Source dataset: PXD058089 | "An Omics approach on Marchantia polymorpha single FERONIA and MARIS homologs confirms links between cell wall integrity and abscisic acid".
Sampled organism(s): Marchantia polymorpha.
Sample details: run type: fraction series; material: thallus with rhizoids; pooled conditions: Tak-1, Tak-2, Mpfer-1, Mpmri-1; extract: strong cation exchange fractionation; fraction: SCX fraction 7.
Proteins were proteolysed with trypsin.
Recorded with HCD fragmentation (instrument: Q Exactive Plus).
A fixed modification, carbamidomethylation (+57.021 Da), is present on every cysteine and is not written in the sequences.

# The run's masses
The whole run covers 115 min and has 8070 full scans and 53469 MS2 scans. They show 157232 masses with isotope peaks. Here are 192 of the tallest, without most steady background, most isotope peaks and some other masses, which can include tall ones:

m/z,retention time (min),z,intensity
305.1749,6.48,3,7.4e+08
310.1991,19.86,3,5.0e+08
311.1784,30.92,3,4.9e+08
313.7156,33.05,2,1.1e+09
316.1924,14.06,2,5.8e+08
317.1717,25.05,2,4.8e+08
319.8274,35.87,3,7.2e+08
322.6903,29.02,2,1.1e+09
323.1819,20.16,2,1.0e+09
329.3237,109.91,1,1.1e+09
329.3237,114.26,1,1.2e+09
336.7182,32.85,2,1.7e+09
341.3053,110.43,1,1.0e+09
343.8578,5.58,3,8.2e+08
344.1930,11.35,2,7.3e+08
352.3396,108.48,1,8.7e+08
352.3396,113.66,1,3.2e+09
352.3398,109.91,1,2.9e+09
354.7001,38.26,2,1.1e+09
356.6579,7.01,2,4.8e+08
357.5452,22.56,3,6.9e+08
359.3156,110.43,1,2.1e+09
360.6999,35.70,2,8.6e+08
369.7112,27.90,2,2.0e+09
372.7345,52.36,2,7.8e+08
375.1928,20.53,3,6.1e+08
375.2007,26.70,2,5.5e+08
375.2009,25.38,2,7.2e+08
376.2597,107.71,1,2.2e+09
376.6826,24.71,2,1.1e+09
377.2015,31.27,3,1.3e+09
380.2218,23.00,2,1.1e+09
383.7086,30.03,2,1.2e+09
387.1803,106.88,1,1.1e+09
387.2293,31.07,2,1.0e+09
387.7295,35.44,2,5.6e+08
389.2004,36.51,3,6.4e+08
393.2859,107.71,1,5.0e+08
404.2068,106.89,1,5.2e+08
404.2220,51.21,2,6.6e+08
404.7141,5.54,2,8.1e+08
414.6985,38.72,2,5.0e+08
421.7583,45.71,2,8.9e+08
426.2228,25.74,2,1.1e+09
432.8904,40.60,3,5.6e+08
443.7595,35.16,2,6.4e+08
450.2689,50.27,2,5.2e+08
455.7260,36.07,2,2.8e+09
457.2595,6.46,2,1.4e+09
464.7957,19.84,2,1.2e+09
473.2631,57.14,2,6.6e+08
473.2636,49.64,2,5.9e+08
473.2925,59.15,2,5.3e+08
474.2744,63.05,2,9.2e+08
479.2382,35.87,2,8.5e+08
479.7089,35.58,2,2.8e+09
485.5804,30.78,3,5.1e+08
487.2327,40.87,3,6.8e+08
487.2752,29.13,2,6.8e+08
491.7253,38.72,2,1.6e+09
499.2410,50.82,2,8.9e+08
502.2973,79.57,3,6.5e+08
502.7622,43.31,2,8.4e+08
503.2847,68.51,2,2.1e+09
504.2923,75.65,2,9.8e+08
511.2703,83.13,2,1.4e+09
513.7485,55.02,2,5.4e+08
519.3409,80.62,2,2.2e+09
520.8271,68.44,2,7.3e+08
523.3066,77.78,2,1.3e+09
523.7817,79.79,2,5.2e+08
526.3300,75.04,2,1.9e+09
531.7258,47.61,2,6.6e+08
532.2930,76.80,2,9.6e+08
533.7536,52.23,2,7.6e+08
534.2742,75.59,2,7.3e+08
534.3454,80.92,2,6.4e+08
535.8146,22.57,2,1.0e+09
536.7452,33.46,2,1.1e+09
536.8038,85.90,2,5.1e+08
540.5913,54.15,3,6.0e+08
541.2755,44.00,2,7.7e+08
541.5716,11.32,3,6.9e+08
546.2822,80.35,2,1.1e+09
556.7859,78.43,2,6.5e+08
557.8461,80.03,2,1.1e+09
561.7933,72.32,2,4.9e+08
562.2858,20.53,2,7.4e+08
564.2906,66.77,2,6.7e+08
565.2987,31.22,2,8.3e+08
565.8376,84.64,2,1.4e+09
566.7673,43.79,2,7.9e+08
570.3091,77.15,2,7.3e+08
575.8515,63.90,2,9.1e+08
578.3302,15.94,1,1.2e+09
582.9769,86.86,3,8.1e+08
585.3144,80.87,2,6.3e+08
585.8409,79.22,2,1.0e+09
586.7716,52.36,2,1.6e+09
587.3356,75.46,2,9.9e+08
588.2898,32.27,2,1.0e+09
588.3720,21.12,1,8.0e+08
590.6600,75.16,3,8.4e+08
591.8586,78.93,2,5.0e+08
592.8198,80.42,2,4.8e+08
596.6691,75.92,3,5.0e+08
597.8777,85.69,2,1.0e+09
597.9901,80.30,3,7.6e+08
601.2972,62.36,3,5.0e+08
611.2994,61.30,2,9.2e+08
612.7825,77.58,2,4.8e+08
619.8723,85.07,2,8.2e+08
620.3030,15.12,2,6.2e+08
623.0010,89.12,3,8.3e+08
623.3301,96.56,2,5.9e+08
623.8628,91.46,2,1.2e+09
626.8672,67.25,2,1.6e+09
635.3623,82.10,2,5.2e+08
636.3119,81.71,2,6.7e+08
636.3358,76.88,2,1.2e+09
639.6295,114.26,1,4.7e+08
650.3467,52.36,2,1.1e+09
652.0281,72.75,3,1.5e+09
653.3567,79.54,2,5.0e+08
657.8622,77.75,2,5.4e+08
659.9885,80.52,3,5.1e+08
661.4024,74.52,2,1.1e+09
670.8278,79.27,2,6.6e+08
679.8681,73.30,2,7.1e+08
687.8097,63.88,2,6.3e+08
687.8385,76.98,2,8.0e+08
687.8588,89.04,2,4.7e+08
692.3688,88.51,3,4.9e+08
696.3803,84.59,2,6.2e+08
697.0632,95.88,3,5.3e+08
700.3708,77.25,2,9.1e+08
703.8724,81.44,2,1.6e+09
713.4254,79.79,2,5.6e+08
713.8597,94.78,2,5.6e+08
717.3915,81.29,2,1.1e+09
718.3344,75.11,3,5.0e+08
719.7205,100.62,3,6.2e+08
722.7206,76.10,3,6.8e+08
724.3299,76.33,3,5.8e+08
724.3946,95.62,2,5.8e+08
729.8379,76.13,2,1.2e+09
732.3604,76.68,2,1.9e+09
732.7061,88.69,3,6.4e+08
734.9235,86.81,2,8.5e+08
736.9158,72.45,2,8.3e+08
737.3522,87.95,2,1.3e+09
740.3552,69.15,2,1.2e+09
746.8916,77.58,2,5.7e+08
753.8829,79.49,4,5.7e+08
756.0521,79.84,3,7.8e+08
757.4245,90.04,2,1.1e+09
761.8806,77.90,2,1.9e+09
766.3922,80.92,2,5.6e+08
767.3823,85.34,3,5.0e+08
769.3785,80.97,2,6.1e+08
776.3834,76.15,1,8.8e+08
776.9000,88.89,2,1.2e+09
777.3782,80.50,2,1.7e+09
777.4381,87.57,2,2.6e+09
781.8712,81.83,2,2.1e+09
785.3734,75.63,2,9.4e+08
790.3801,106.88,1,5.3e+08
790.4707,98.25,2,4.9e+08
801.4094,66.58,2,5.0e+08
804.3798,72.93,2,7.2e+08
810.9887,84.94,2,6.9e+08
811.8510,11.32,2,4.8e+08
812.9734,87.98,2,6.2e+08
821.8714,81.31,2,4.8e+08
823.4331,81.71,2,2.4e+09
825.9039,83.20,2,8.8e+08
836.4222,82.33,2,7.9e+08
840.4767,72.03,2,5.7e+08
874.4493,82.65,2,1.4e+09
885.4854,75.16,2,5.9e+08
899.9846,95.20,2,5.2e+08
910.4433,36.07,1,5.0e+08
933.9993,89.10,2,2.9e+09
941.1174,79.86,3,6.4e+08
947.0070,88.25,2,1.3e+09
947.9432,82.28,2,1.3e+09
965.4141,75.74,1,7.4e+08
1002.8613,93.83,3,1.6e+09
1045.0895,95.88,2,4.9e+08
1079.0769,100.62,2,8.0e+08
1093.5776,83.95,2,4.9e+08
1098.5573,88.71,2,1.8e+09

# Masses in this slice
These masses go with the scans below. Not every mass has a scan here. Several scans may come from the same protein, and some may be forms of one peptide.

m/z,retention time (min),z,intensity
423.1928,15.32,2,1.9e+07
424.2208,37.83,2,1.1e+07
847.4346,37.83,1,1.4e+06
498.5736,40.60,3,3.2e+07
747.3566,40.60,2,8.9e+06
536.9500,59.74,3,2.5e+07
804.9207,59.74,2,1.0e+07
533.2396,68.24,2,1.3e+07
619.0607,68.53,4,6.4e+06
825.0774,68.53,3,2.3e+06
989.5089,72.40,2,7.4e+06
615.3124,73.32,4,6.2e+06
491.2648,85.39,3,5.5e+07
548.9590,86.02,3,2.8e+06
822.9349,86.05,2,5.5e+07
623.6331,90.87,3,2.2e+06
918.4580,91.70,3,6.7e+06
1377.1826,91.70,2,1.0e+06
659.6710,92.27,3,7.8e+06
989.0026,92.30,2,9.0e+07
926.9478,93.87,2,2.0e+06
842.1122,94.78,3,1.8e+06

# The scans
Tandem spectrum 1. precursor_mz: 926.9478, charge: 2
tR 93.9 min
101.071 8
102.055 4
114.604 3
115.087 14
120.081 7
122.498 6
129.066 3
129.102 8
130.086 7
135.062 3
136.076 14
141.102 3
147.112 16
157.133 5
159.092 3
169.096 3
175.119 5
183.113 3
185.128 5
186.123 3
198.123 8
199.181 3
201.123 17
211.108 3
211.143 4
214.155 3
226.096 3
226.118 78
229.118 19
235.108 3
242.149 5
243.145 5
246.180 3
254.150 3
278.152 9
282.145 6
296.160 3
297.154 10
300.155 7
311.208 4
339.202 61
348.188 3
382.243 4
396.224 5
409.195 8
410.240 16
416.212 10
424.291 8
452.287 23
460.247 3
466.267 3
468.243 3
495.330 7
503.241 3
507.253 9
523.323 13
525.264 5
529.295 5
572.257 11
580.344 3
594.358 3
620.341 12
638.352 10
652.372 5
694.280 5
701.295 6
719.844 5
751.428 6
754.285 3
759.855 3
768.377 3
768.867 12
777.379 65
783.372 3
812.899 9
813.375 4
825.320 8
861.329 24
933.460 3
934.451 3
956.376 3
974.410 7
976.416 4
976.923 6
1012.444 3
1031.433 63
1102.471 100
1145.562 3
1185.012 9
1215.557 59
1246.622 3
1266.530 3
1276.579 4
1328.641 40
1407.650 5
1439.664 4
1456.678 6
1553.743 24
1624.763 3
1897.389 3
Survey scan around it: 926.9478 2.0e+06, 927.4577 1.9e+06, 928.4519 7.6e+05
Matched peaks: y1 +K 147.112; y2 +M 278.152; y3 +M 409.195; y4 +Y 572.257; y5 +E 701.295; y6 +C 861.329; y7 +I 974.410; y8 +G 1031.433; y9 +A 1102.471; y10 +I 1215.557; y11 +L 1328.641; y12 +Q 1456.678; y13 +P 1553.743; y13++ 777.379; y14 +A 1624.763; y14++ 812.899; b2 +EV 229.118; b3 +A 300.155; b5 +PQ 525.264; b6 +L 638.352; b7 +I 751.428; y1-H2O 129.102; y1-NH3 130.086; y12-NH3 1439.664; y12-H2O++ 719.844; y13-H2O++ 768.377; y13-NH3++ 768.867; b2-H2O 211.108; b3-H2O 282.145; b5-H2O 507.253; b6-H2O 620.341; a1 102.055; a2 201.123; int. AG 129.066; int. AP-CO 141.102; int. IA-CO 157.133; int. AP 169.096; int. IA 185.128; int. PQ-CO 198.123; int. QL-CO 214.155; int. PQ 226.118; int. QL 242.149; int. APQ 297.154; int. PQL 339.202; int. VAPQ 396.224; int. APQL 410.240; int. PQLI 452.287; int. PQLIA 523.323; int. PQLIAG 580.344; immonium Q 101.071; immonium Y 136.076
Plausible peptides: {"EVAPQLIAGICEYMMK": 0.90}

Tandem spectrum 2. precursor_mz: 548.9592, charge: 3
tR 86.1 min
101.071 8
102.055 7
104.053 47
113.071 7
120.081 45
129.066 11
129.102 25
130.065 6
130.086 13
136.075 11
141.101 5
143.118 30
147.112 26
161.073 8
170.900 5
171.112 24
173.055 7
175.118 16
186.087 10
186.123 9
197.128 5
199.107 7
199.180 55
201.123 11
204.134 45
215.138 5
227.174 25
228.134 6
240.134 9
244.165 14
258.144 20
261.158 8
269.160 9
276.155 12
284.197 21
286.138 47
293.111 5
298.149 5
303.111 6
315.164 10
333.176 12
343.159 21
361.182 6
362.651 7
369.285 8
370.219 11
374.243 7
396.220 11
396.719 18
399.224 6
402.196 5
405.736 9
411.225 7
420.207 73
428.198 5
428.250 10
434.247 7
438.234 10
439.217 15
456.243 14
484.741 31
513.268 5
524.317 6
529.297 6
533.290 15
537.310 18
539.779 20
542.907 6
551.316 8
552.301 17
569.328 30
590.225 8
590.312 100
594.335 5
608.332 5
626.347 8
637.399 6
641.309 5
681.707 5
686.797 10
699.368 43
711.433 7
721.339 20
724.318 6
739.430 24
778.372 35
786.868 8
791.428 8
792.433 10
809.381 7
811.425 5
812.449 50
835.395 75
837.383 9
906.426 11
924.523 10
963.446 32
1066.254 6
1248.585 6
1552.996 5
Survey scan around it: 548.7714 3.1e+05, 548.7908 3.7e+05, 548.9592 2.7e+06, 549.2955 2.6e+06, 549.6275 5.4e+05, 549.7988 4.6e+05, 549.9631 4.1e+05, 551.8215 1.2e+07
Matched peaks: y1 +K 147.112; y2 +G 204.134; y3 +E 333.176; y4 +S 420.207; y5 +I 533.290; y6 +G 590.312; y7++ +M 361.182; y8 +G 778.372; y9 +G 835.395; y10 +A 906.426; y11 +G 963.446; y14 +GDL 1248.585; b2 +IL 227.174; b3 +G 284.197; b6 +LGD 569.328; b8 +LG 739.430; y1-H2O 129.102; y1-NH3 130.086; y2-H2O 186.123; y3-H2O 315.164; y4-H2O 402.196; y5-H2O++ 258.144; b6-H2O 551.316; a2 199.180; a8 711.433; int. GA-CO 101.071; int. GA 129.066; int. LG-CO 143.118; int. LG 171.112; int. GAG 186.087; int. IS 201.123; int. GLG 228.134; int. GGMG 303.111; int. GLGD 343.159; immonium E 102.055; immonium M 104.053
Plausible peptides: {"ILGLGDLGAGGMGISEGK": 0.99}
Probably mixed in: DGLLFLYEK, charge 2, m/z 549.30; its peaks: b2 173.055; y2 276.155; b3 286.138; b4 399.224; y3 439.217; y4 552.301; y5 699.368; y6 812.449

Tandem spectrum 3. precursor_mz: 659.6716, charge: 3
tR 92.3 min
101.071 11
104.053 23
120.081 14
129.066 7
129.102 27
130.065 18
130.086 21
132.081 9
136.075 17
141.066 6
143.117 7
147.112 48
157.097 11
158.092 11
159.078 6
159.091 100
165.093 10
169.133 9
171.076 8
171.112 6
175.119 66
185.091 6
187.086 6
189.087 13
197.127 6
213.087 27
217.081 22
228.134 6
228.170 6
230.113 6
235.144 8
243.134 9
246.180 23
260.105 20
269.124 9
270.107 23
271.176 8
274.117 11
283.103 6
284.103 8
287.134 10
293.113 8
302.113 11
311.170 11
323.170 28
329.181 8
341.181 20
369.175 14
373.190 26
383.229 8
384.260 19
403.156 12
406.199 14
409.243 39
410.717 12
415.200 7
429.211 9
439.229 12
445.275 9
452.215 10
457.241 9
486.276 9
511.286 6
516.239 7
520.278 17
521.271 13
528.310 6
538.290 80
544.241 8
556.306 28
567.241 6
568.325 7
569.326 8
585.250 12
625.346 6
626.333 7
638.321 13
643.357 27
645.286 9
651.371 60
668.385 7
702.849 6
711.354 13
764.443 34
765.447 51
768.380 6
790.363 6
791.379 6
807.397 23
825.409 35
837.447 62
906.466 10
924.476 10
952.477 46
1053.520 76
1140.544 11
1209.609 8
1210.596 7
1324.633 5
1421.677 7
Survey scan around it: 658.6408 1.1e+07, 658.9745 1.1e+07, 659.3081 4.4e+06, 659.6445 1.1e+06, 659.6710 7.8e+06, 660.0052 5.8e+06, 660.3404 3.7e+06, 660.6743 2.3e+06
Matched peaks: y1 +K 147.112; y2 +V 246.180; y3 +Y 409.243; y4 +E 538.290; y5 +L 651.371; y6 +W 837.447; y7 +D 952.477; y8 +T 1053.520; y10 +GV 1209.609; y11 +D 1324.633; y12 +P 1421.677; y12++ 711.354; b2 +VG 157.097; b6 556.306; b8 +PD 768.380; b9 +G 825.409; b10 +V 924.476; b12 +TD 1140.544; y1-NH3 130.086; y2-H2O 228.170; y4-H2O 520.278; y6-NH3++ 410.717; b9-H2O 807.397; b10-H2O 906.466; a2 129.102; a6 528.310; int. GT-H2O 141.066; int. GL-CO 143.117; int. GT 159.078; int. GL 171.112; int. PD-CO 185.091; int. TD-CO 189.087; int. PD 213.087; int. TD 217.081; int. GLG 228.134; int. TQ 230.113; int. LE 243.134; int. GTQ-H2O 269.124; int. PDG 270.107; int. DW-CO 274.117; int. GTQ 287.134; int. EY 293.113; int. DW 302.113; int. GLGT 329.181; int. PDGV 369.175; int. LEY 406.199; int. DWL 415.200; int. WLE 429.211; int. DWLE 544.241; int. PDGVTD 585.250; immonium Q 101.071; immonium Y 136.075; immonium W 159.091
Plausible peptides: {"VGLGTQPDGVTDWLEYVK": 0.99}

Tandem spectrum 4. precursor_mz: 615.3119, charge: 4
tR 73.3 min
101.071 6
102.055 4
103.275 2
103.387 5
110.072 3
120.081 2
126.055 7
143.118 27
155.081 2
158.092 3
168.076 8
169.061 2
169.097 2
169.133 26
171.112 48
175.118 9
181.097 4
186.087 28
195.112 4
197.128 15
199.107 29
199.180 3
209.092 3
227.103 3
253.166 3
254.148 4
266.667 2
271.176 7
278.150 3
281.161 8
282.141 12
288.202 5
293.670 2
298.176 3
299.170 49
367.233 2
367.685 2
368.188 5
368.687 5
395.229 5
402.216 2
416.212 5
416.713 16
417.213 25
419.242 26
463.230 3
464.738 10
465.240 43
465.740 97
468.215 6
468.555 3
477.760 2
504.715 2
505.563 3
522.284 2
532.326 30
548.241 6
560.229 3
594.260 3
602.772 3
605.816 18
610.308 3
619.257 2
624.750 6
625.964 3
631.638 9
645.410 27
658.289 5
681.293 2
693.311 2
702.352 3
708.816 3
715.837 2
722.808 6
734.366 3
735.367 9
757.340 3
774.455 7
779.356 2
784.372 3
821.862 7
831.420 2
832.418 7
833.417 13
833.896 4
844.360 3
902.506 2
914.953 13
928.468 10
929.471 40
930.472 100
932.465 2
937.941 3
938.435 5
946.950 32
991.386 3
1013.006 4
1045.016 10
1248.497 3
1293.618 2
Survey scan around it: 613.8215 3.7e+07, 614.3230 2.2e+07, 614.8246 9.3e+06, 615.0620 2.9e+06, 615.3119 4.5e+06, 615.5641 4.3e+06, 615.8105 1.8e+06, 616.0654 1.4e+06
Matched peaks: y1 +R 175.118; y2 +I 288.202; y3 +M 419.242; y4 +I 532.326; y4++ 266.667; y5 +L 645.410; y6 +E 774.455; y7 +Q 902.506; y10 +EDM[+15.9949] 1293.618; y11++ +H 715.837; y12++ +H 784.372; y13++ +V 833.896; y15++ +PE 946.950; y15+++ 631.638; y17++ +PV 1045.016; b2 +VA 171.112; y1-NH3 158.092; y2-NH3 271.176; y3-NH3 402.216; y15-CH4SO++ 914.953; y15-H2O++ 937.941; y15-NH3++ 938.435; y17-CH4SO++ 1013.006; a2 143.118; int. TPV 298.176; int. PTPV 395.229; int. PEVH 463.230; immonium Q 101.071; immonium E 102.055; immonium H 110.072
Plausible peptides: {"VAPTPVPEVHHEDM[+15.9949]QELIMIR selected as M+1": 0.99}

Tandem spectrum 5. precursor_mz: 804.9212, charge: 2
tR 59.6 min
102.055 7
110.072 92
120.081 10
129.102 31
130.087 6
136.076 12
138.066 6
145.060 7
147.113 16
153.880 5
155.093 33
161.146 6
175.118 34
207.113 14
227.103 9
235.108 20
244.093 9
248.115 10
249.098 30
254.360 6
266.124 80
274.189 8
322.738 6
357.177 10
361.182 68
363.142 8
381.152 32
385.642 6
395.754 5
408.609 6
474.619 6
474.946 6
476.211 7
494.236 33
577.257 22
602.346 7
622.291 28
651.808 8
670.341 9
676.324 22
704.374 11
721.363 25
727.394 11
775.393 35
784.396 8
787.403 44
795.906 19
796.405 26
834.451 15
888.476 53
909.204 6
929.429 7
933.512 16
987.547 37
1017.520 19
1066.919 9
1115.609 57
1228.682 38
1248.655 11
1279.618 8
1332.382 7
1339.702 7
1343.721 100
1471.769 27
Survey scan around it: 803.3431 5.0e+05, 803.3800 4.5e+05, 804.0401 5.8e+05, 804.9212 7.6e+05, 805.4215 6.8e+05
Matched peaks: y1 +R 175.118; y3 +GE 361.182; y4 +D 476.211; y5 +T 577.257; y6 +V 676.324; y7 +V 775.393; y8 +I 888.476; y9 +V 987.547; y10 +Q 1115.609; y11 +I 1228.682; y12 +D 1343.721; y13 +Q 1471.769; b2 +HQ 266.124; b3 +D 381.152; b4 +I 494.236; b5 +Q 622.291; b6 +V 721.363; b7 +I 834.451; b8 +V 933.512; b11 +VTD 1248.655; b2-H2O 248.115; b2-NH3 249.098; b3-H2O 363.142; precursor-H2O++ 795.906; precursor-NH3++ 796.405; int. QD 244.093; int. QDI 357.177; immonium E 102.055; immonium H 110.072
Plausible peptides: {"HQDIQVIVVTDGER": 0.99}

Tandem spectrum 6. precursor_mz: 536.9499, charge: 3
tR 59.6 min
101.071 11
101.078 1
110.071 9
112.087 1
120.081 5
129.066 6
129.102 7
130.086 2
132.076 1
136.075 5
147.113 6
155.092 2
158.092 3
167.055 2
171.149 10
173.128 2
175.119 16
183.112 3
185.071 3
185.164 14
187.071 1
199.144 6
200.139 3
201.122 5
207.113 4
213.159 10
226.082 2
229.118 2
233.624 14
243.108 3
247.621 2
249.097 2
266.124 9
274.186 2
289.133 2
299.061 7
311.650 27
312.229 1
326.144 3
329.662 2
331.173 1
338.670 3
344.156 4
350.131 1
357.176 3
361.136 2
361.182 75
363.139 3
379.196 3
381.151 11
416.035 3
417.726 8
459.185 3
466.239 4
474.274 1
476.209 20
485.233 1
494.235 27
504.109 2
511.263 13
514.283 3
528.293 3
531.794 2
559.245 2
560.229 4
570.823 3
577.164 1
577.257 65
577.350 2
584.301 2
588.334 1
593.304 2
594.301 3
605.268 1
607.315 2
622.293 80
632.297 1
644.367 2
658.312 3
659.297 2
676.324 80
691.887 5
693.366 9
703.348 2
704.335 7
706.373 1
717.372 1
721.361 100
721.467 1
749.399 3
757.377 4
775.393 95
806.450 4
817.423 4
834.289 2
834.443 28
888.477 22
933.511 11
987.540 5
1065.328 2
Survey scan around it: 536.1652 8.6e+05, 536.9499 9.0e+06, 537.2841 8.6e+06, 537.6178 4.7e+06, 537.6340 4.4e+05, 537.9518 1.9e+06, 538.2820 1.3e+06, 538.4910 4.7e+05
The same neutral mass as scan 5, at another charge and at about the same time. Recurring here: that scan's y1, y3, y4, y5, y6, y7, y8 and y9.
Matched peaks: y1 +R 175.119; y3 +GE 361.182; y4 +D 476.209; y5 +T 577.257; y5++ 289.133; y6 +V 676.324; y6++ 338.670; y7 +V 775.393; y8 +I 888.477; y9 +V 987.540; b2 +HQ 266.124; b3 +D 381.151; b4 +I 494.235; b4++ 247.621; b5 +Q 622.293; b5++ 311.650; b6 +V 721.361; b7 +I 834.443; b7++ 417.726; b8 +V 933.511; y1-NH3 158.092; y3-NH3 344.156; y4-NH3 459.185; y5-H2O 559.245; y5-NH3 560.229; y6-H2O 658.312; y6-NH3 659.297; y6-H2O++ 329.662; y7-H2O 757.377; y7-H2O++ 379.196; b2-NH3 249.097; b3-H2O 363.139; b5-NH3 605.268; b6-H2O 703.348; b6-NH3 704.335; b7-NH3 817.423; a4 466.239; a5 594.301; a6 693.366; a7 806.450; int. VV-CO 171.149; int. VT-CO 173.128; int. VT-H2O 183.112; int. VI-CO 185.164; int. GE 187.071; int. VV 199.144; int. VT 201.122; int. VI 213.159; int. DI 229.118; int. VIV 312.229; int. QDI 357.176; int. QDIQ 485.233; immonium Q 101.071; immonium H 110.071; immonium R-NH3 112.087
Plausible peptides: {"HQDIQVIVVTDGER": 0.99}

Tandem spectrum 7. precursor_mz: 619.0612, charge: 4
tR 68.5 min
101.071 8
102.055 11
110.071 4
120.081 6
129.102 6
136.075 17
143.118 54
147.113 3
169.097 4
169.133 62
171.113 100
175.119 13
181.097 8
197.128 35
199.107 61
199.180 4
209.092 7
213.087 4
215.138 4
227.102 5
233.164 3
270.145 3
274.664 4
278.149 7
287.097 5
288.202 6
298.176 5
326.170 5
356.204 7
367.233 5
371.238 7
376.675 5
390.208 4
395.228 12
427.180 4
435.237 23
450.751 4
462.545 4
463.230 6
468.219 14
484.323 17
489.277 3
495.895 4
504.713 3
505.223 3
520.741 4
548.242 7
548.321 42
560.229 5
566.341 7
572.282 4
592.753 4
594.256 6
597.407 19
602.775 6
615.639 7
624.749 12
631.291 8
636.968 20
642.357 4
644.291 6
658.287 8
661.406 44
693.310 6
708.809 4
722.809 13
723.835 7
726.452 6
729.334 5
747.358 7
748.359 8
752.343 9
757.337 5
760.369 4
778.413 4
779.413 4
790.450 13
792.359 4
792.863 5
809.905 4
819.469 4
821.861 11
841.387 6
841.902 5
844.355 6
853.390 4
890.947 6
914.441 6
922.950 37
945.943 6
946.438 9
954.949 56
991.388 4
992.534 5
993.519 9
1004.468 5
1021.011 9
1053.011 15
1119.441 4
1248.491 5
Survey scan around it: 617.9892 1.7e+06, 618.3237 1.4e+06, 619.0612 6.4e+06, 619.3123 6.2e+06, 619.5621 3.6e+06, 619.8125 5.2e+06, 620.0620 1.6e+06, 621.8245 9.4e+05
Matched peaks: y1 +R 175.119; y2 +I 288.202; y3 +M[+15.9949] 435.237; y4 +I 548.321; y4++ 274.664; y5 +L 661.406; y6 +E 790.450; y11++ 723.835; y12++ +H 792.359; y13++ +V 841.902; y15++ +PE 954.949; y15+++ 636.968; y17++ +PV 1053.011; b2 +VA 171.113; y3-CH4SO 371.238; y4-CH4SO 484.323; y5-CH4SO 597.407; y6-CH4SO 726.452; y7-H2O++ 450.751; y12-CH4SO++ 760.369; y13-CH4SO++ 809.905; y15-CH4SO++ 922.950; y15-H2O++ 945.943; y15-NH3++ 946.438; y17-CH4SO++ 1021.011; a2 143.118; int. APT 270.145; int. TPV 298.176; int. VPE 326.170; int. PTPV 395.228; int. PEVH 463.230; int. PEVHHE 729.334; immonium Q 101.071; immonium E 102.055; immonium H 110.071; y12++ iso1 792.863
Plausible peptides: {"VAPTPVPEVHHEDM[+15.9949]QELIM[+15.9949]IR": 0.99}

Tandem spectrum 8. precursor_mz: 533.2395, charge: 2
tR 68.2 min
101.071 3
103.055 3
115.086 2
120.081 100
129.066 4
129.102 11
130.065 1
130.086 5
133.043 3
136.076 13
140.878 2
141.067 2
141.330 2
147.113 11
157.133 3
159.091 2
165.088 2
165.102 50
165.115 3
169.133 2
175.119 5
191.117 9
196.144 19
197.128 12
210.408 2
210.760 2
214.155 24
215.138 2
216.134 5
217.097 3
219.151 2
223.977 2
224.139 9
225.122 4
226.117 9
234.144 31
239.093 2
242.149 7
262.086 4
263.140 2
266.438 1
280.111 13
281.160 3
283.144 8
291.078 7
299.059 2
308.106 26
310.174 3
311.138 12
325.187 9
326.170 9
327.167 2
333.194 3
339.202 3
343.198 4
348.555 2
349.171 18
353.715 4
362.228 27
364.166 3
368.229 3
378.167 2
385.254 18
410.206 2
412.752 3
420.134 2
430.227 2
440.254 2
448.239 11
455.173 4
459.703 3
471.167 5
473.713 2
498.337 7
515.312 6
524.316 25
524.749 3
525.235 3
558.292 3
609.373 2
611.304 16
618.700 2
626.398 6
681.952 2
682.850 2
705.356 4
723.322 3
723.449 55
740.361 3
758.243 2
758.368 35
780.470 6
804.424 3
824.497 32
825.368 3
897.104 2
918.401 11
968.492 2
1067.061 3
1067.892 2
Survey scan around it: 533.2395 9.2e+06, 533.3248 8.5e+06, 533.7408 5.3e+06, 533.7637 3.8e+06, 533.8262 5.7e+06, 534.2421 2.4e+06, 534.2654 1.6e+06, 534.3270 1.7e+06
Matched peaks: y1 +K 147.113; y2 +S 234.144; y3 +D 349.171; y4 +V 448.239; y5 +Y 611.304; y6 +F 758.368; y7 +C 918.401; y7++ 459.703; b2 +FC 308.106; b3 +F 455.173; y1-H2O 129.102; y1-NH3 130.086; y2-H2O 216.134; y4-H2O 430.227; y6-H2O 740.361; a2 280.111; int. YVD 378.167; int. FYV 410.206; int. CFY 471.167; int. FYVD 525.235; immonium F 120.081; immonium C(cam) 133.043; immonium Y 136.076
Plausible peptides: {"FCFYVDSK": 0.99}

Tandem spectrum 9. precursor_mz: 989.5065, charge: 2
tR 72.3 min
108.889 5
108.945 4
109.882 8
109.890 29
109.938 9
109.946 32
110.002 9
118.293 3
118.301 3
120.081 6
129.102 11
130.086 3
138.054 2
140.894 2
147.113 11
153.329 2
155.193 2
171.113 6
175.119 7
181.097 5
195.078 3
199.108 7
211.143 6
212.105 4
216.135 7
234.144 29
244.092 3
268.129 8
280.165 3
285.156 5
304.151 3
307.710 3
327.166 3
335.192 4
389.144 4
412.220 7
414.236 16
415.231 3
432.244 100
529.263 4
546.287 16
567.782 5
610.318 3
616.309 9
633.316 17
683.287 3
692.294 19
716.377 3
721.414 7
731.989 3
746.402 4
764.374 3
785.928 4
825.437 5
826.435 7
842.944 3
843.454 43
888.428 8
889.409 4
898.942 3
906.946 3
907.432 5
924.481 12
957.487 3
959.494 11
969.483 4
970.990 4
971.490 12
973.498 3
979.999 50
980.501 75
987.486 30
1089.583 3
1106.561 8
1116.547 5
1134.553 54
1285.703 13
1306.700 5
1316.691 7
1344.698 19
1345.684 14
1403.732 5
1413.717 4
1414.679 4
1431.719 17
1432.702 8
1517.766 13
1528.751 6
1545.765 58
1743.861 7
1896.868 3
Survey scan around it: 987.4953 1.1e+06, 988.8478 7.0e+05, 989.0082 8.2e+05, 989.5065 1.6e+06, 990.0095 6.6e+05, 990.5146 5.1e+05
Matched peaks: y1 +K 147.113; y2 +S 234.144; y3 +T 335.192; y4 +P 432.244; y5 +N 546.287; y6 +S 633.316; y7 +L 746.402; y8 +P 843.454; y10 +VF 1089.583; y12 +PV 1285.703; y13++ +R 721.414; y14++ +E 785.928; y15++ +N 842.944; y16++ +Y 924.481; b5 692.294; b7 +PV 888.428; b8 +V 987.486; b9 +F 1134.553; b9++ 567.782; b10++ +P 616.309; b11 +L 1344.698; b12 +S 1431.719; b12++ 716.377; b13 +N 1545.765; b15 +PT 1743.861; y1-H2O 129.102; y1-NH3 130.086; y2-H2O 216.135; y4-H2O 414.236; y5-NH3 529.263; y8-H2O 825.437; y8-NH3 826.435; y9-NH3 973.498; b3-H2O 389.144; b8-H2O 969.483; b9-H2O 1116.547; b12-H2O 1413.717; b12-NH3 1414.679; b13-NH3 1528.751; b13-H2O++ 764.374; b16-H2O++ 906.946; b16-NH3++ 907.432; a8 959.494; a9 1106.561; a11 1316.691; a12 1403.732; a13 1517.766; precursor-H2O++ 979.999; precursor-NH3++ 980.501; int. PT-CO 171.113; int. PT-H2O 181.097; int. PT 199.108; int. PL 211.143; int. NP 212.105; int. NE 244.092; int. PLSN 412.220; int. PLSNPT 610.318; immonium F 120.081
Plausible peptides: {"EYNERPVVFPLSNPTSK selected as M+1": 0.99}

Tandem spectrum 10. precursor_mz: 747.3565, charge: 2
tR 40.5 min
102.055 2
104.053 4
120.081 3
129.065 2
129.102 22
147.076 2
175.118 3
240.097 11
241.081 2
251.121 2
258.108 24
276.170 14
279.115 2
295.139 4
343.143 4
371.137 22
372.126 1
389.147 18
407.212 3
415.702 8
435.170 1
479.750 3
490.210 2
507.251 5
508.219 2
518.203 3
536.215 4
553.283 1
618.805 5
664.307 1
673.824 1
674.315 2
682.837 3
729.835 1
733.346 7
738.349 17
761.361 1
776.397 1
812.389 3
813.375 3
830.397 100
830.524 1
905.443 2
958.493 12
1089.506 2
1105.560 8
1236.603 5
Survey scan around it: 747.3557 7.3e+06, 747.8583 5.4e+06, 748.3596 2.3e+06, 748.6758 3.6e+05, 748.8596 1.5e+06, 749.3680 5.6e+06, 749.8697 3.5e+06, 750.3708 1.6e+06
Matched peaks: y1 +R 175.118; y5 507.251; y7 +PE 733.346; y8 +P 830.397; y8++ 415.702; y9 +K 958.493; y9++ 479.750; y10 +F 1105.560; y10++ 553.283; y11 +M 1236.603; y11++ 618.805; y12++ +Q 682.837; b2 +EQ 258.108; b3 +M 389.147; b4 +F 536.215; b5 +K 664.307; b6 +P 761.361; y8-H2O 812.389; y8-NH3 813.375; y12-H2O++ 673.824; y12-NH3++ 674.315; b2-H2O 240.097; b2-NH3 241.081; b3-H2O 371.137; b4-H2O 518.203; a1 102.055; a4 508.219; precursor-H2O++ 738.349; int. MF-CO 251.121; int. FK 276.170; int. MF 279.115; int. MFK 407.212; immonium M 104.053; immonium F 120.081
Plausible peptides: {"EQMFKPPEGTSSR": 0.99}

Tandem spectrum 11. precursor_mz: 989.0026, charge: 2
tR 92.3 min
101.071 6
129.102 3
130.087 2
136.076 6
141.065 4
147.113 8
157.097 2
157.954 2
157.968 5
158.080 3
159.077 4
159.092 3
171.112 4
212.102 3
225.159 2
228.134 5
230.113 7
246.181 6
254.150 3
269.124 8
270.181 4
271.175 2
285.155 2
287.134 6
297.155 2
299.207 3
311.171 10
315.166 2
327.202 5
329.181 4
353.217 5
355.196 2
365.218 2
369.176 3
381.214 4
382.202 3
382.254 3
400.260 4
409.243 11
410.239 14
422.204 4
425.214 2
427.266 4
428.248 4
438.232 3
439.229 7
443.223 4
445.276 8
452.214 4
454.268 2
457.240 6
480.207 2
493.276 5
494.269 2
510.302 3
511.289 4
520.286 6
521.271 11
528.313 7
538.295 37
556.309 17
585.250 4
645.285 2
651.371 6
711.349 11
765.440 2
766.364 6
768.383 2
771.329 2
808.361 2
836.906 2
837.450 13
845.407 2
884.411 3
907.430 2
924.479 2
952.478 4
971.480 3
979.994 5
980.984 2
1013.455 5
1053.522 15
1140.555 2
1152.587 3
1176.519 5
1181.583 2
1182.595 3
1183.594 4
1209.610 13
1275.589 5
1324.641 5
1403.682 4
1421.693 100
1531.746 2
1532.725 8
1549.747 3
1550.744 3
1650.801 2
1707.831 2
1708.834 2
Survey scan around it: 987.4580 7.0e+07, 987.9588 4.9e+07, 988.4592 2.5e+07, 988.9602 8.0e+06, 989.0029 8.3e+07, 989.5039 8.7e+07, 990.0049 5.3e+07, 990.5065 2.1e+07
The same neutral mass as scan 3, in a different charge state and at about the same time. Shared peaks include that scan's y5, y6, y7, y8, y10, y11, y12 and y12++.
Matched peaks: y1 +K 147.113; y2 +V 246.181; y3 +Y 409.243; y5 +LE 651.371; y6 +W 837.450; y7 +D 952.478; y8 +T 1053.522; y9 +V 1152.587; y10 +G 1209.610; y11 +D 1324.641; y12 +P 1421.693; y12++ 711.349; y13 +Q 1549.747; y14 +T 1650.801; y15 +G 1707.831; b2 +VG 157.097; b3 +L 270.181; b4 +G 327.202; b5 +T 428.248; b6 +Q 556.309; b8 +PD 768.383; b10 +GV 924.479; b12 +TD 1140.555; y1-NH3 130.087; y12-H2O 1403.682; y13-H2O 1531.746; y13-NH3 1532.725; y15-H2O++ 845.407; b5-H2O 410.239; b15-H2O 1550.744; a2 129.102; a4 299.207; a6 528.313; precursor-H2O++ 979.994; int. GT-H2O 141.065; int. GT 159.077; int. GL 171.112; int. TQ-H2O 212.102; int. GLG 228.134; int. TQ 230.113; int. GTQ-H2O 269.124; int. GTQ 287.134; int. GLGT 329.181; int. PDGV 369.176; int. PDGVTD 585.250; immonium Q 101.071; immonium Y 136.076; immonium W 159.092; y15 iso1 1708.834
Plausible peptides: {"VGLGTQPDGVTDWLEYVK": 0.99}

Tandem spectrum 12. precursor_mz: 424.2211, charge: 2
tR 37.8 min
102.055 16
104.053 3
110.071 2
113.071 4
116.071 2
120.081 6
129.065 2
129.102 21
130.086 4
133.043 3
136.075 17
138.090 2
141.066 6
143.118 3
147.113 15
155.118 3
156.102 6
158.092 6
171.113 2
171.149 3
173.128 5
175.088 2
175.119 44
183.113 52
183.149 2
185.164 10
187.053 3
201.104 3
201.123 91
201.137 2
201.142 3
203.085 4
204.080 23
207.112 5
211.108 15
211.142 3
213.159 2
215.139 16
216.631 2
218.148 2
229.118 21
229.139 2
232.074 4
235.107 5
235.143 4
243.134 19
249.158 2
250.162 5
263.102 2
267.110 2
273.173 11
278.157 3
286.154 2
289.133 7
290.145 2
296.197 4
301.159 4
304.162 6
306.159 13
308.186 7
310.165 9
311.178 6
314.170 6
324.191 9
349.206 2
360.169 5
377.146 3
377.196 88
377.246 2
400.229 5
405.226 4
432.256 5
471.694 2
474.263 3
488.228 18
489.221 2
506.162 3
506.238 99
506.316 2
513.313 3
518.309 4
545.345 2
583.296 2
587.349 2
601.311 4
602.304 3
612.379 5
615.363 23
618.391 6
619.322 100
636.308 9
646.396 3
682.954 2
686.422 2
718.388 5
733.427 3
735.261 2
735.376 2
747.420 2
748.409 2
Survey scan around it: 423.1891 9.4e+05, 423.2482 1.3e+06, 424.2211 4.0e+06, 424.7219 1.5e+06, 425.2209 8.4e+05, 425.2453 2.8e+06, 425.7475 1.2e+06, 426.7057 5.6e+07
Matched peaks: y1 +R 175.119; y2 +M 306.159; y3 +A 377.196; y4 +E 506.238; y5 +L 619.322; y5++ 310.165; y6 +V 718.388; b2 +EV 229.118; y1-NH3 158.092; y2-NH3 289.133; y3-NH3 360.169; y4-H2O 488.228; y5-H2O 601.311; y5-H2O++ 301.159; b2-H2O 211.108; b3-H2O 324.191; a1 102.055; a2 201.123; int. AM-CO 175.088; int. VL-CO 185.164; int. AM 203.085; int. VL 213.159; int. LE-CO 215.139; int. LE 243.134; int. LEA 314.170; immonium M 104.053
Plausible peptides: {"EVLEAMR": 0.99}

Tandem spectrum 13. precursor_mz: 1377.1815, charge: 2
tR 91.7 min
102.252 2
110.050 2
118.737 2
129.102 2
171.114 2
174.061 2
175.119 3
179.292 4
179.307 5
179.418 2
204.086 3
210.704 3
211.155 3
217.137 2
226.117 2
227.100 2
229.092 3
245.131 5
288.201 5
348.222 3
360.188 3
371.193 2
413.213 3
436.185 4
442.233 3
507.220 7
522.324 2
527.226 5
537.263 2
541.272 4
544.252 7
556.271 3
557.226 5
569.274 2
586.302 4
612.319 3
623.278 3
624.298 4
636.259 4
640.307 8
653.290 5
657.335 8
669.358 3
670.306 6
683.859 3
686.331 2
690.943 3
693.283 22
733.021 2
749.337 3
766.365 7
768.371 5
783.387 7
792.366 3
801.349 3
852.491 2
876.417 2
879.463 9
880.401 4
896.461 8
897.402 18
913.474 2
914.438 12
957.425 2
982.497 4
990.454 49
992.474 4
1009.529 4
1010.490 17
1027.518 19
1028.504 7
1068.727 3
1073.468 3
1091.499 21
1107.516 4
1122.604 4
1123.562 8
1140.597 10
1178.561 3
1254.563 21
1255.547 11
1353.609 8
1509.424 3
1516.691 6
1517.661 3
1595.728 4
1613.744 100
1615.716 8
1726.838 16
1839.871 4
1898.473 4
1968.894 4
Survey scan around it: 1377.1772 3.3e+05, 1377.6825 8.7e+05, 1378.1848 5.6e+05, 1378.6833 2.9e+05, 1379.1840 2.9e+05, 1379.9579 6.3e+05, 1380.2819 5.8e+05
Matched peaks: y3 +CEK 436.185; y4 +A 507.220; y5 +E 636.259; y6 +G 693.283; y9 +PTV 990.454; y10 +T 1091.499; y11 +Y 1254.563; y12 +V 1353.609; y13 +Y 1516.691; y14 +P 1613.744; y15 +L 1726.838; b2 +LM 245.131; b5 +INN 586.302; b6 +A 657.335; b8 +QE 914.438; b9 +L 1027.518; b10 +L 1140.597; y1-H2O 129.102; y14-H2O 1595.728; b5-NH3 569.274; b6-NH3 640.307; b7-NH3 768.371; b8-NH3 897.402; b9-NH3 1010.490; b10-H2O 1122.604; b10-NH3 1123.562; a2 217.137; int. NN 229.092; int. PYV 360.188; int. QEL 371.193; int. INNA 413.213; int. PYVYT 624.298
Plausible peptides: {"LMINNAQELLPYVYTPTVGEACEK": 0.99}

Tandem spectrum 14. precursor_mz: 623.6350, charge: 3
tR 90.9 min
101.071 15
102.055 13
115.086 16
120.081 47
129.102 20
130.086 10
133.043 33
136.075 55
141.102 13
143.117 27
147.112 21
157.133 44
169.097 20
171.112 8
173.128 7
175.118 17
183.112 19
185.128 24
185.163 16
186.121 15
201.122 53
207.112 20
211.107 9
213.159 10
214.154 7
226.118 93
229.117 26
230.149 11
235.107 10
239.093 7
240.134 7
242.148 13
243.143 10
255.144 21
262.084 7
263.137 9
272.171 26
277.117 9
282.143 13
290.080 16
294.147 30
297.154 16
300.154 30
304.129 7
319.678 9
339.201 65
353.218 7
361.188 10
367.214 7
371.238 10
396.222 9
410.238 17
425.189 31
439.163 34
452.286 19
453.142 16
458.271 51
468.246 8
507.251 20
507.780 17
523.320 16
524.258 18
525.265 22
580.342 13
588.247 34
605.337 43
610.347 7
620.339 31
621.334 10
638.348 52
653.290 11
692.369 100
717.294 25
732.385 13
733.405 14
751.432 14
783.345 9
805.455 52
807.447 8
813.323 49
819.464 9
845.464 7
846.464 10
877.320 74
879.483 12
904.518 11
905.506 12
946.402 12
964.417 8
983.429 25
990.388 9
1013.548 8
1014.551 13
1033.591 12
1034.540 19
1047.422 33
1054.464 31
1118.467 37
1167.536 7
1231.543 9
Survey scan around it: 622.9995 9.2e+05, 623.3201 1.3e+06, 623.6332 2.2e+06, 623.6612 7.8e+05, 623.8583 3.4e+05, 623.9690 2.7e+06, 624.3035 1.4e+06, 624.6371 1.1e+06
Against scan 1, the neutral mass is about 16.00 Da heavier. Shared peaks include scan 1's b2, b3, b5, b6, b7 and y1. Moved by the same mass: that scan's y2 to 294.147, y3 to 425.189, y4 to 588.247, y5 to 717.294, y6 to 877.320.
Matched peaks: y1 +K 147.112; y2 +M[+15.9949] 294.147; y3 +M 425.189; y4 +Y 588.247; y5 +E 717.294; y6 +C 877.320; y6++ 439.163; y8 +GI 1047.422; y9 +A 1118.467; y10 +I 1231.543; b2 +EV 229.117; b3 +A 300.154; b5 +PQ 525.265; b6 +L 638.348; b7 +I 751.432; b9 +AG 879.483; y1-H2O 129.102; y1-NH3 130.086; y2-CH4SO 230.149; y2-NH3 277.117; y3-CH4SO 361.188; y5-CH4SO 653.290; y6-CH4SO 813.323; y8-CH4SO 983.429; y9-CH4SO 1054.464; b2-H2O 211.107; b3-H2O 282.143; b5-H2O 507.251; b6-H2O 620.339; a1 102.055; a2 201.122; int. IAG 242.148; int. APQ 297.154; int. PQL 339.201; int. VAPQ 396.222; int. APQL 410.238; int. PQLI 452.286; int. CEY 453.142; int. PQLIA 523.320; int. PQLIAG 580.342; immonium Q 101.071; immonium C(cam) 133.043; immonium Y 136.075
Plausible peptides: {"EVAPQLIAGICEYMM[+15.9949]K": 0.95}

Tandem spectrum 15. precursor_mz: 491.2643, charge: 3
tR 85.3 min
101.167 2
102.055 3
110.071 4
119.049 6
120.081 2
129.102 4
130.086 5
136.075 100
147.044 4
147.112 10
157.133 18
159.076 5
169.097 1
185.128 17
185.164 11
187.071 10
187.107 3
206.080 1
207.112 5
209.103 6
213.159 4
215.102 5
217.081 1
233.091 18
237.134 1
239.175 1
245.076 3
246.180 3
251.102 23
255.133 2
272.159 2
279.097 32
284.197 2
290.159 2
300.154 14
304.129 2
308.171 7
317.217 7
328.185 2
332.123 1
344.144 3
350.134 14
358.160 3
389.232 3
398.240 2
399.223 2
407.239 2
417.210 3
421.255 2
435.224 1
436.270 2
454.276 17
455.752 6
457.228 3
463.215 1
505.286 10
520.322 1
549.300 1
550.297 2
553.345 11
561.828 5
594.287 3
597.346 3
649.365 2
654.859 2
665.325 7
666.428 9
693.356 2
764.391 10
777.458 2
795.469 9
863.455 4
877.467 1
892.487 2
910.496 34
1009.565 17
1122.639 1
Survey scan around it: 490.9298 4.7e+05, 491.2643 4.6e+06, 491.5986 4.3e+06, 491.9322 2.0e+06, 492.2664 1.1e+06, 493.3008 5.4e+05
Matched peaks: y1 +K 147.112; y2 +V 246.180; y3 +A 317.217; y4 +H 454.276; y5 +V 553.345; y6 +L 666.428; y7 +E 795.469; y7++ 398.240; y8 +D 910.496; y8++ 455.752; y9 +V 1009.565; y9++ 505.286; y10 +L 1122.639; y10++ 561.828; y11++ +A 597.346; y12++ +D 654.859; b2 +YD 279.097; b3 +A 350.134; b4 +L 463.215; y1-H2O 129.102; y1-NH3 130.086; y7-H2O 777.458; y7-H2O++ 389.232; y8-H2O 892.487; b3-H2O 332.123; a2 251.102; a4 435.224; int. AL-CO 157.133; int. DA-CO 159.076; int. AL 185.128; int. LV-CO 185.164; int. DA 187.071; int. VD-CO 187.107; int. HA 209.103; int. LV 213.159; int. VD 215.102; int. DE-CO 217.081; int. VH 237.134; int. DE 245.076; int. ALV 284.197; int. DAL 300.154; int. VHA 308.171; int. LVD 328.185; int. VDE 344.144; int. DEL 358.160; int. DALV 399.223; int. VHAV 407.239; int. LVHA 421.255; int. LVDE 457.228; immonium E 102.055; immonium H 110.071; immonium Y 136.075
Plausible peptides: {"YDALVDELVHAVK": 0.99}

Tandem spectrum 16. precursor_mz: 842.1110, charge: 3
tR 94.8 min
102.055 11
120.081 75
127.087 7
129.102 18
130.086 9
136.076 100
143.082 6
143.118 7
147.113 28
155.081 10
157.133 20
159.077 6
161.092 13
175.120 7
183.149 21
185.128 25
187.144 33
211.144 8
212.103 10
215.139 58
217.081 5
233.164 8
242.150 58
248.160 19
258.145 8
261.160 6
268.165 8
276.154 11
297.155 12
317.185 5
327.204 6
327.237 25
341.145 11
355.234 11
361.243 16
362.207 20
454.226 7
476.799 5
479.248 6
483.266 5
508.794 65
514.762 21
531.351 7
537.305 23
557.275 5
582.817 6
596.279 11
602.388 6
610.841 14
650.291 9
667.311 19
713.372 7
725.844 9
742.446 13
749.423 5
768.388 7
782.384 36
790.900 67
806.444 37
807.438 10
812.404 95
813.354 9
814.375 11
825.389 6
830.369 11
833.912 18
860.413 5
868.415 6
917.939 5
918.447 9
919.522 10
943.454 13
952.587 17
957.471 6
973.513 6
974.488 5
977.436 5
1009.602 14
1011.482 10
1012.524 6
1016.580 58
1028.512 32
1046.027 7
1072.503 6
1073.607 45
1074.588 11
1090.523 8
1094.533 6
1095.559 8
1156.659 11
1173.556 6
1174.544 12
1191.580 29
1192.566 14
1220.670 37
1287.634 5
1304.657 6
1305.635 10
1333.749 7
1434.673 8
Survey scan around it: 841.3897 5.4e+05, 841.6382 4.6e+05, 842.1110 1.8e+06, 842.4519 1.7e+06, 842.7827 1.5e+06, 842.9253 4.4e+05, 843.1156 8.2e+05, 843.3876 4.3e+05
Matched peaks: y1 +K 147.113; y2 +T 248.160; y3 +L 361.243; y5 +AV 531.351; y6 +A 602.388; y7 +M[+15.9949] 749.423; y8 +G 806.444; y9 +I 919.522; y10 +P 1016.580; y10++ 508.794; y11 +G 1073.607; y11++ 537.305; y12 +F 1220.670; y12++ 610.841; y13 +I 1333.749; b2 +TL 215.139; b3 +F 362.207; b9 957.471; b10 +A 1028.512; b11 +Y 1191.580; b12 +I 1304.657; y1-H2O 129.102; y1-NH3 130.086; y8-CH4SO 742.446; y10-CH4SO 952.587; y11-CH4SO 1009.602; b10-NH3 1011.482; b11-H2O 1173.556; b11-NH3 1174.544; b12-NH3 1287.634; a2 187.144; int. GP-CO 127.087; int. AA 143.082; int. GP 155.081; int. PI-CO 183.149; int. PI 211.144; int. LF-CO 233.164; int. AAV 242.150; int. LF 261.160; int. GPI 268.165; int. PAQ 297.155; int. AAVL 355.234; int. PIGM[+15.9949]AA 557.275; int. PAQANN 596.279; immonium F 120.081; immonium Y 136.076
Plausible peptides: {"TLFPAQANNAYIFGPIGM[+15.9949]AAVLTK": 0.99}

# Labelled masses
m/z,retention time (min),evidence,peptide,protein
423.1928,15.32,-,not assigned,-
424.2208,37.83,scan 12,EVLEAMR,Malic enzyme (A0AAF6C0Q8)
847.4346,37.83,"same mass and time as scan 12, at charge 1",EVLEAMR,Malic enzyme (A0AAF6C0Q8)
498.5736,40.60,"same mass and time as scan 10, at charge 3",EQMFKPPEGTSSR,Malic enzyme (A0AAF6C0Q8)
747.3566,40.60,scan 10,EQMFKPPEGTSSR,Malic enzyme (A0AAF6C0Q8)
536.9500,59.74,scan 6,HQDIQVIVVTDGER,Malic enzyme (A0AAF6C0Q8)
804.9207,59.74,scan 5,HQDIQVIVVTDGER,Malic enzyme (A0AAF6C0Q8)
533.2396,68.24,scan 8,FCFYVDSK,Malic enzyme (A0AAF6C0Q8)
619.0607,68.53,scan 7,VAPTPVPEVHHEDM[+15.9949]QELIM[+15.9949]IR,Malic enzyme (A0AAF6C0Q8)
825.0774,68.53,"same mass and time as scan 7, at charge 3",VAPTPVPEVHHEDM[+15.9949]QELIM[+15.9949]IR,Malic enzyme (A0AAF6C0Q8)
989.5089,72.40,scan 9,EYNERPVVFPLSNPTSK selected as M+1,Malic enzyme (A0AAF6C0Q8)
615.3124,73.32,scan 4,VAPTPVPEVHHEDM[+15.9949]QELIMIR selected as M+1,Malic enzyme (A0AAF6C0Q8)
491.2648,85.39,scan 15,YDALVDELVHAVK,Malic enzyme (A0AAF6C0Q8)
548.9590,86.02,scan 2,ILGLGDLGAGGMGISEGK,Malic enzyme (A0AAF6C0Q8)
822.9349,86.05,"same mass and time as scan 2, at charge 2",ILGLGDLGAGGMGISEGK,Malic enzyme (A0AAF6C0Q8)
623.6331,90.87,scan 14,EVAPQLIAGICEYMM[+15.9949]K,Malic enzyme (A0AAF6C0Q8)
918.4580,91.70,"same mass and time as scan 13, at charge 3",LMINNAQELLPYVYTPTVGEACEK,Malic enzyme (A0AAF6C0Q8)
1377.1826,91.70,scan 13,LMINNAQELLPYVYTPTVGEACEK,Malic enzyme (A0AAF6C0Q8)
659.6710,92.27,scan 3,VGLGTQPDGVTDWLEYVK,Malic enzyme (A0AAF6C0Q8)
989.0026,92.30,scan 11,VGLGTQPDGVTDWLEYVK,Malic enzyme (A0AAF6C0Q8)
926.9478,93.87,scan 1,EVAPQLIAGICEYMMK,Malic enzyme (A0AAF6C0Q8)
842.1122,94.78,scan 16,TLFPAQANNAYIFGPIGM[+15.9949]AAVLTK,Malic enzyme (A0AAF6C0Q8)

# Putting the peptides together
- Scans 1, 2, 3, 4, 5, 6, 7, 8, 9, 10, 11, 12, 13, 14, 15 and 16: 12 peptides of Malic enzyme (Mp_7g17310, A0AAF6C0Q8). These scans cover residues 507-527, 553-576, 606-637, 685-697, 794-801, 853-876, 910-933 and 972-1018 of its 1019 residues.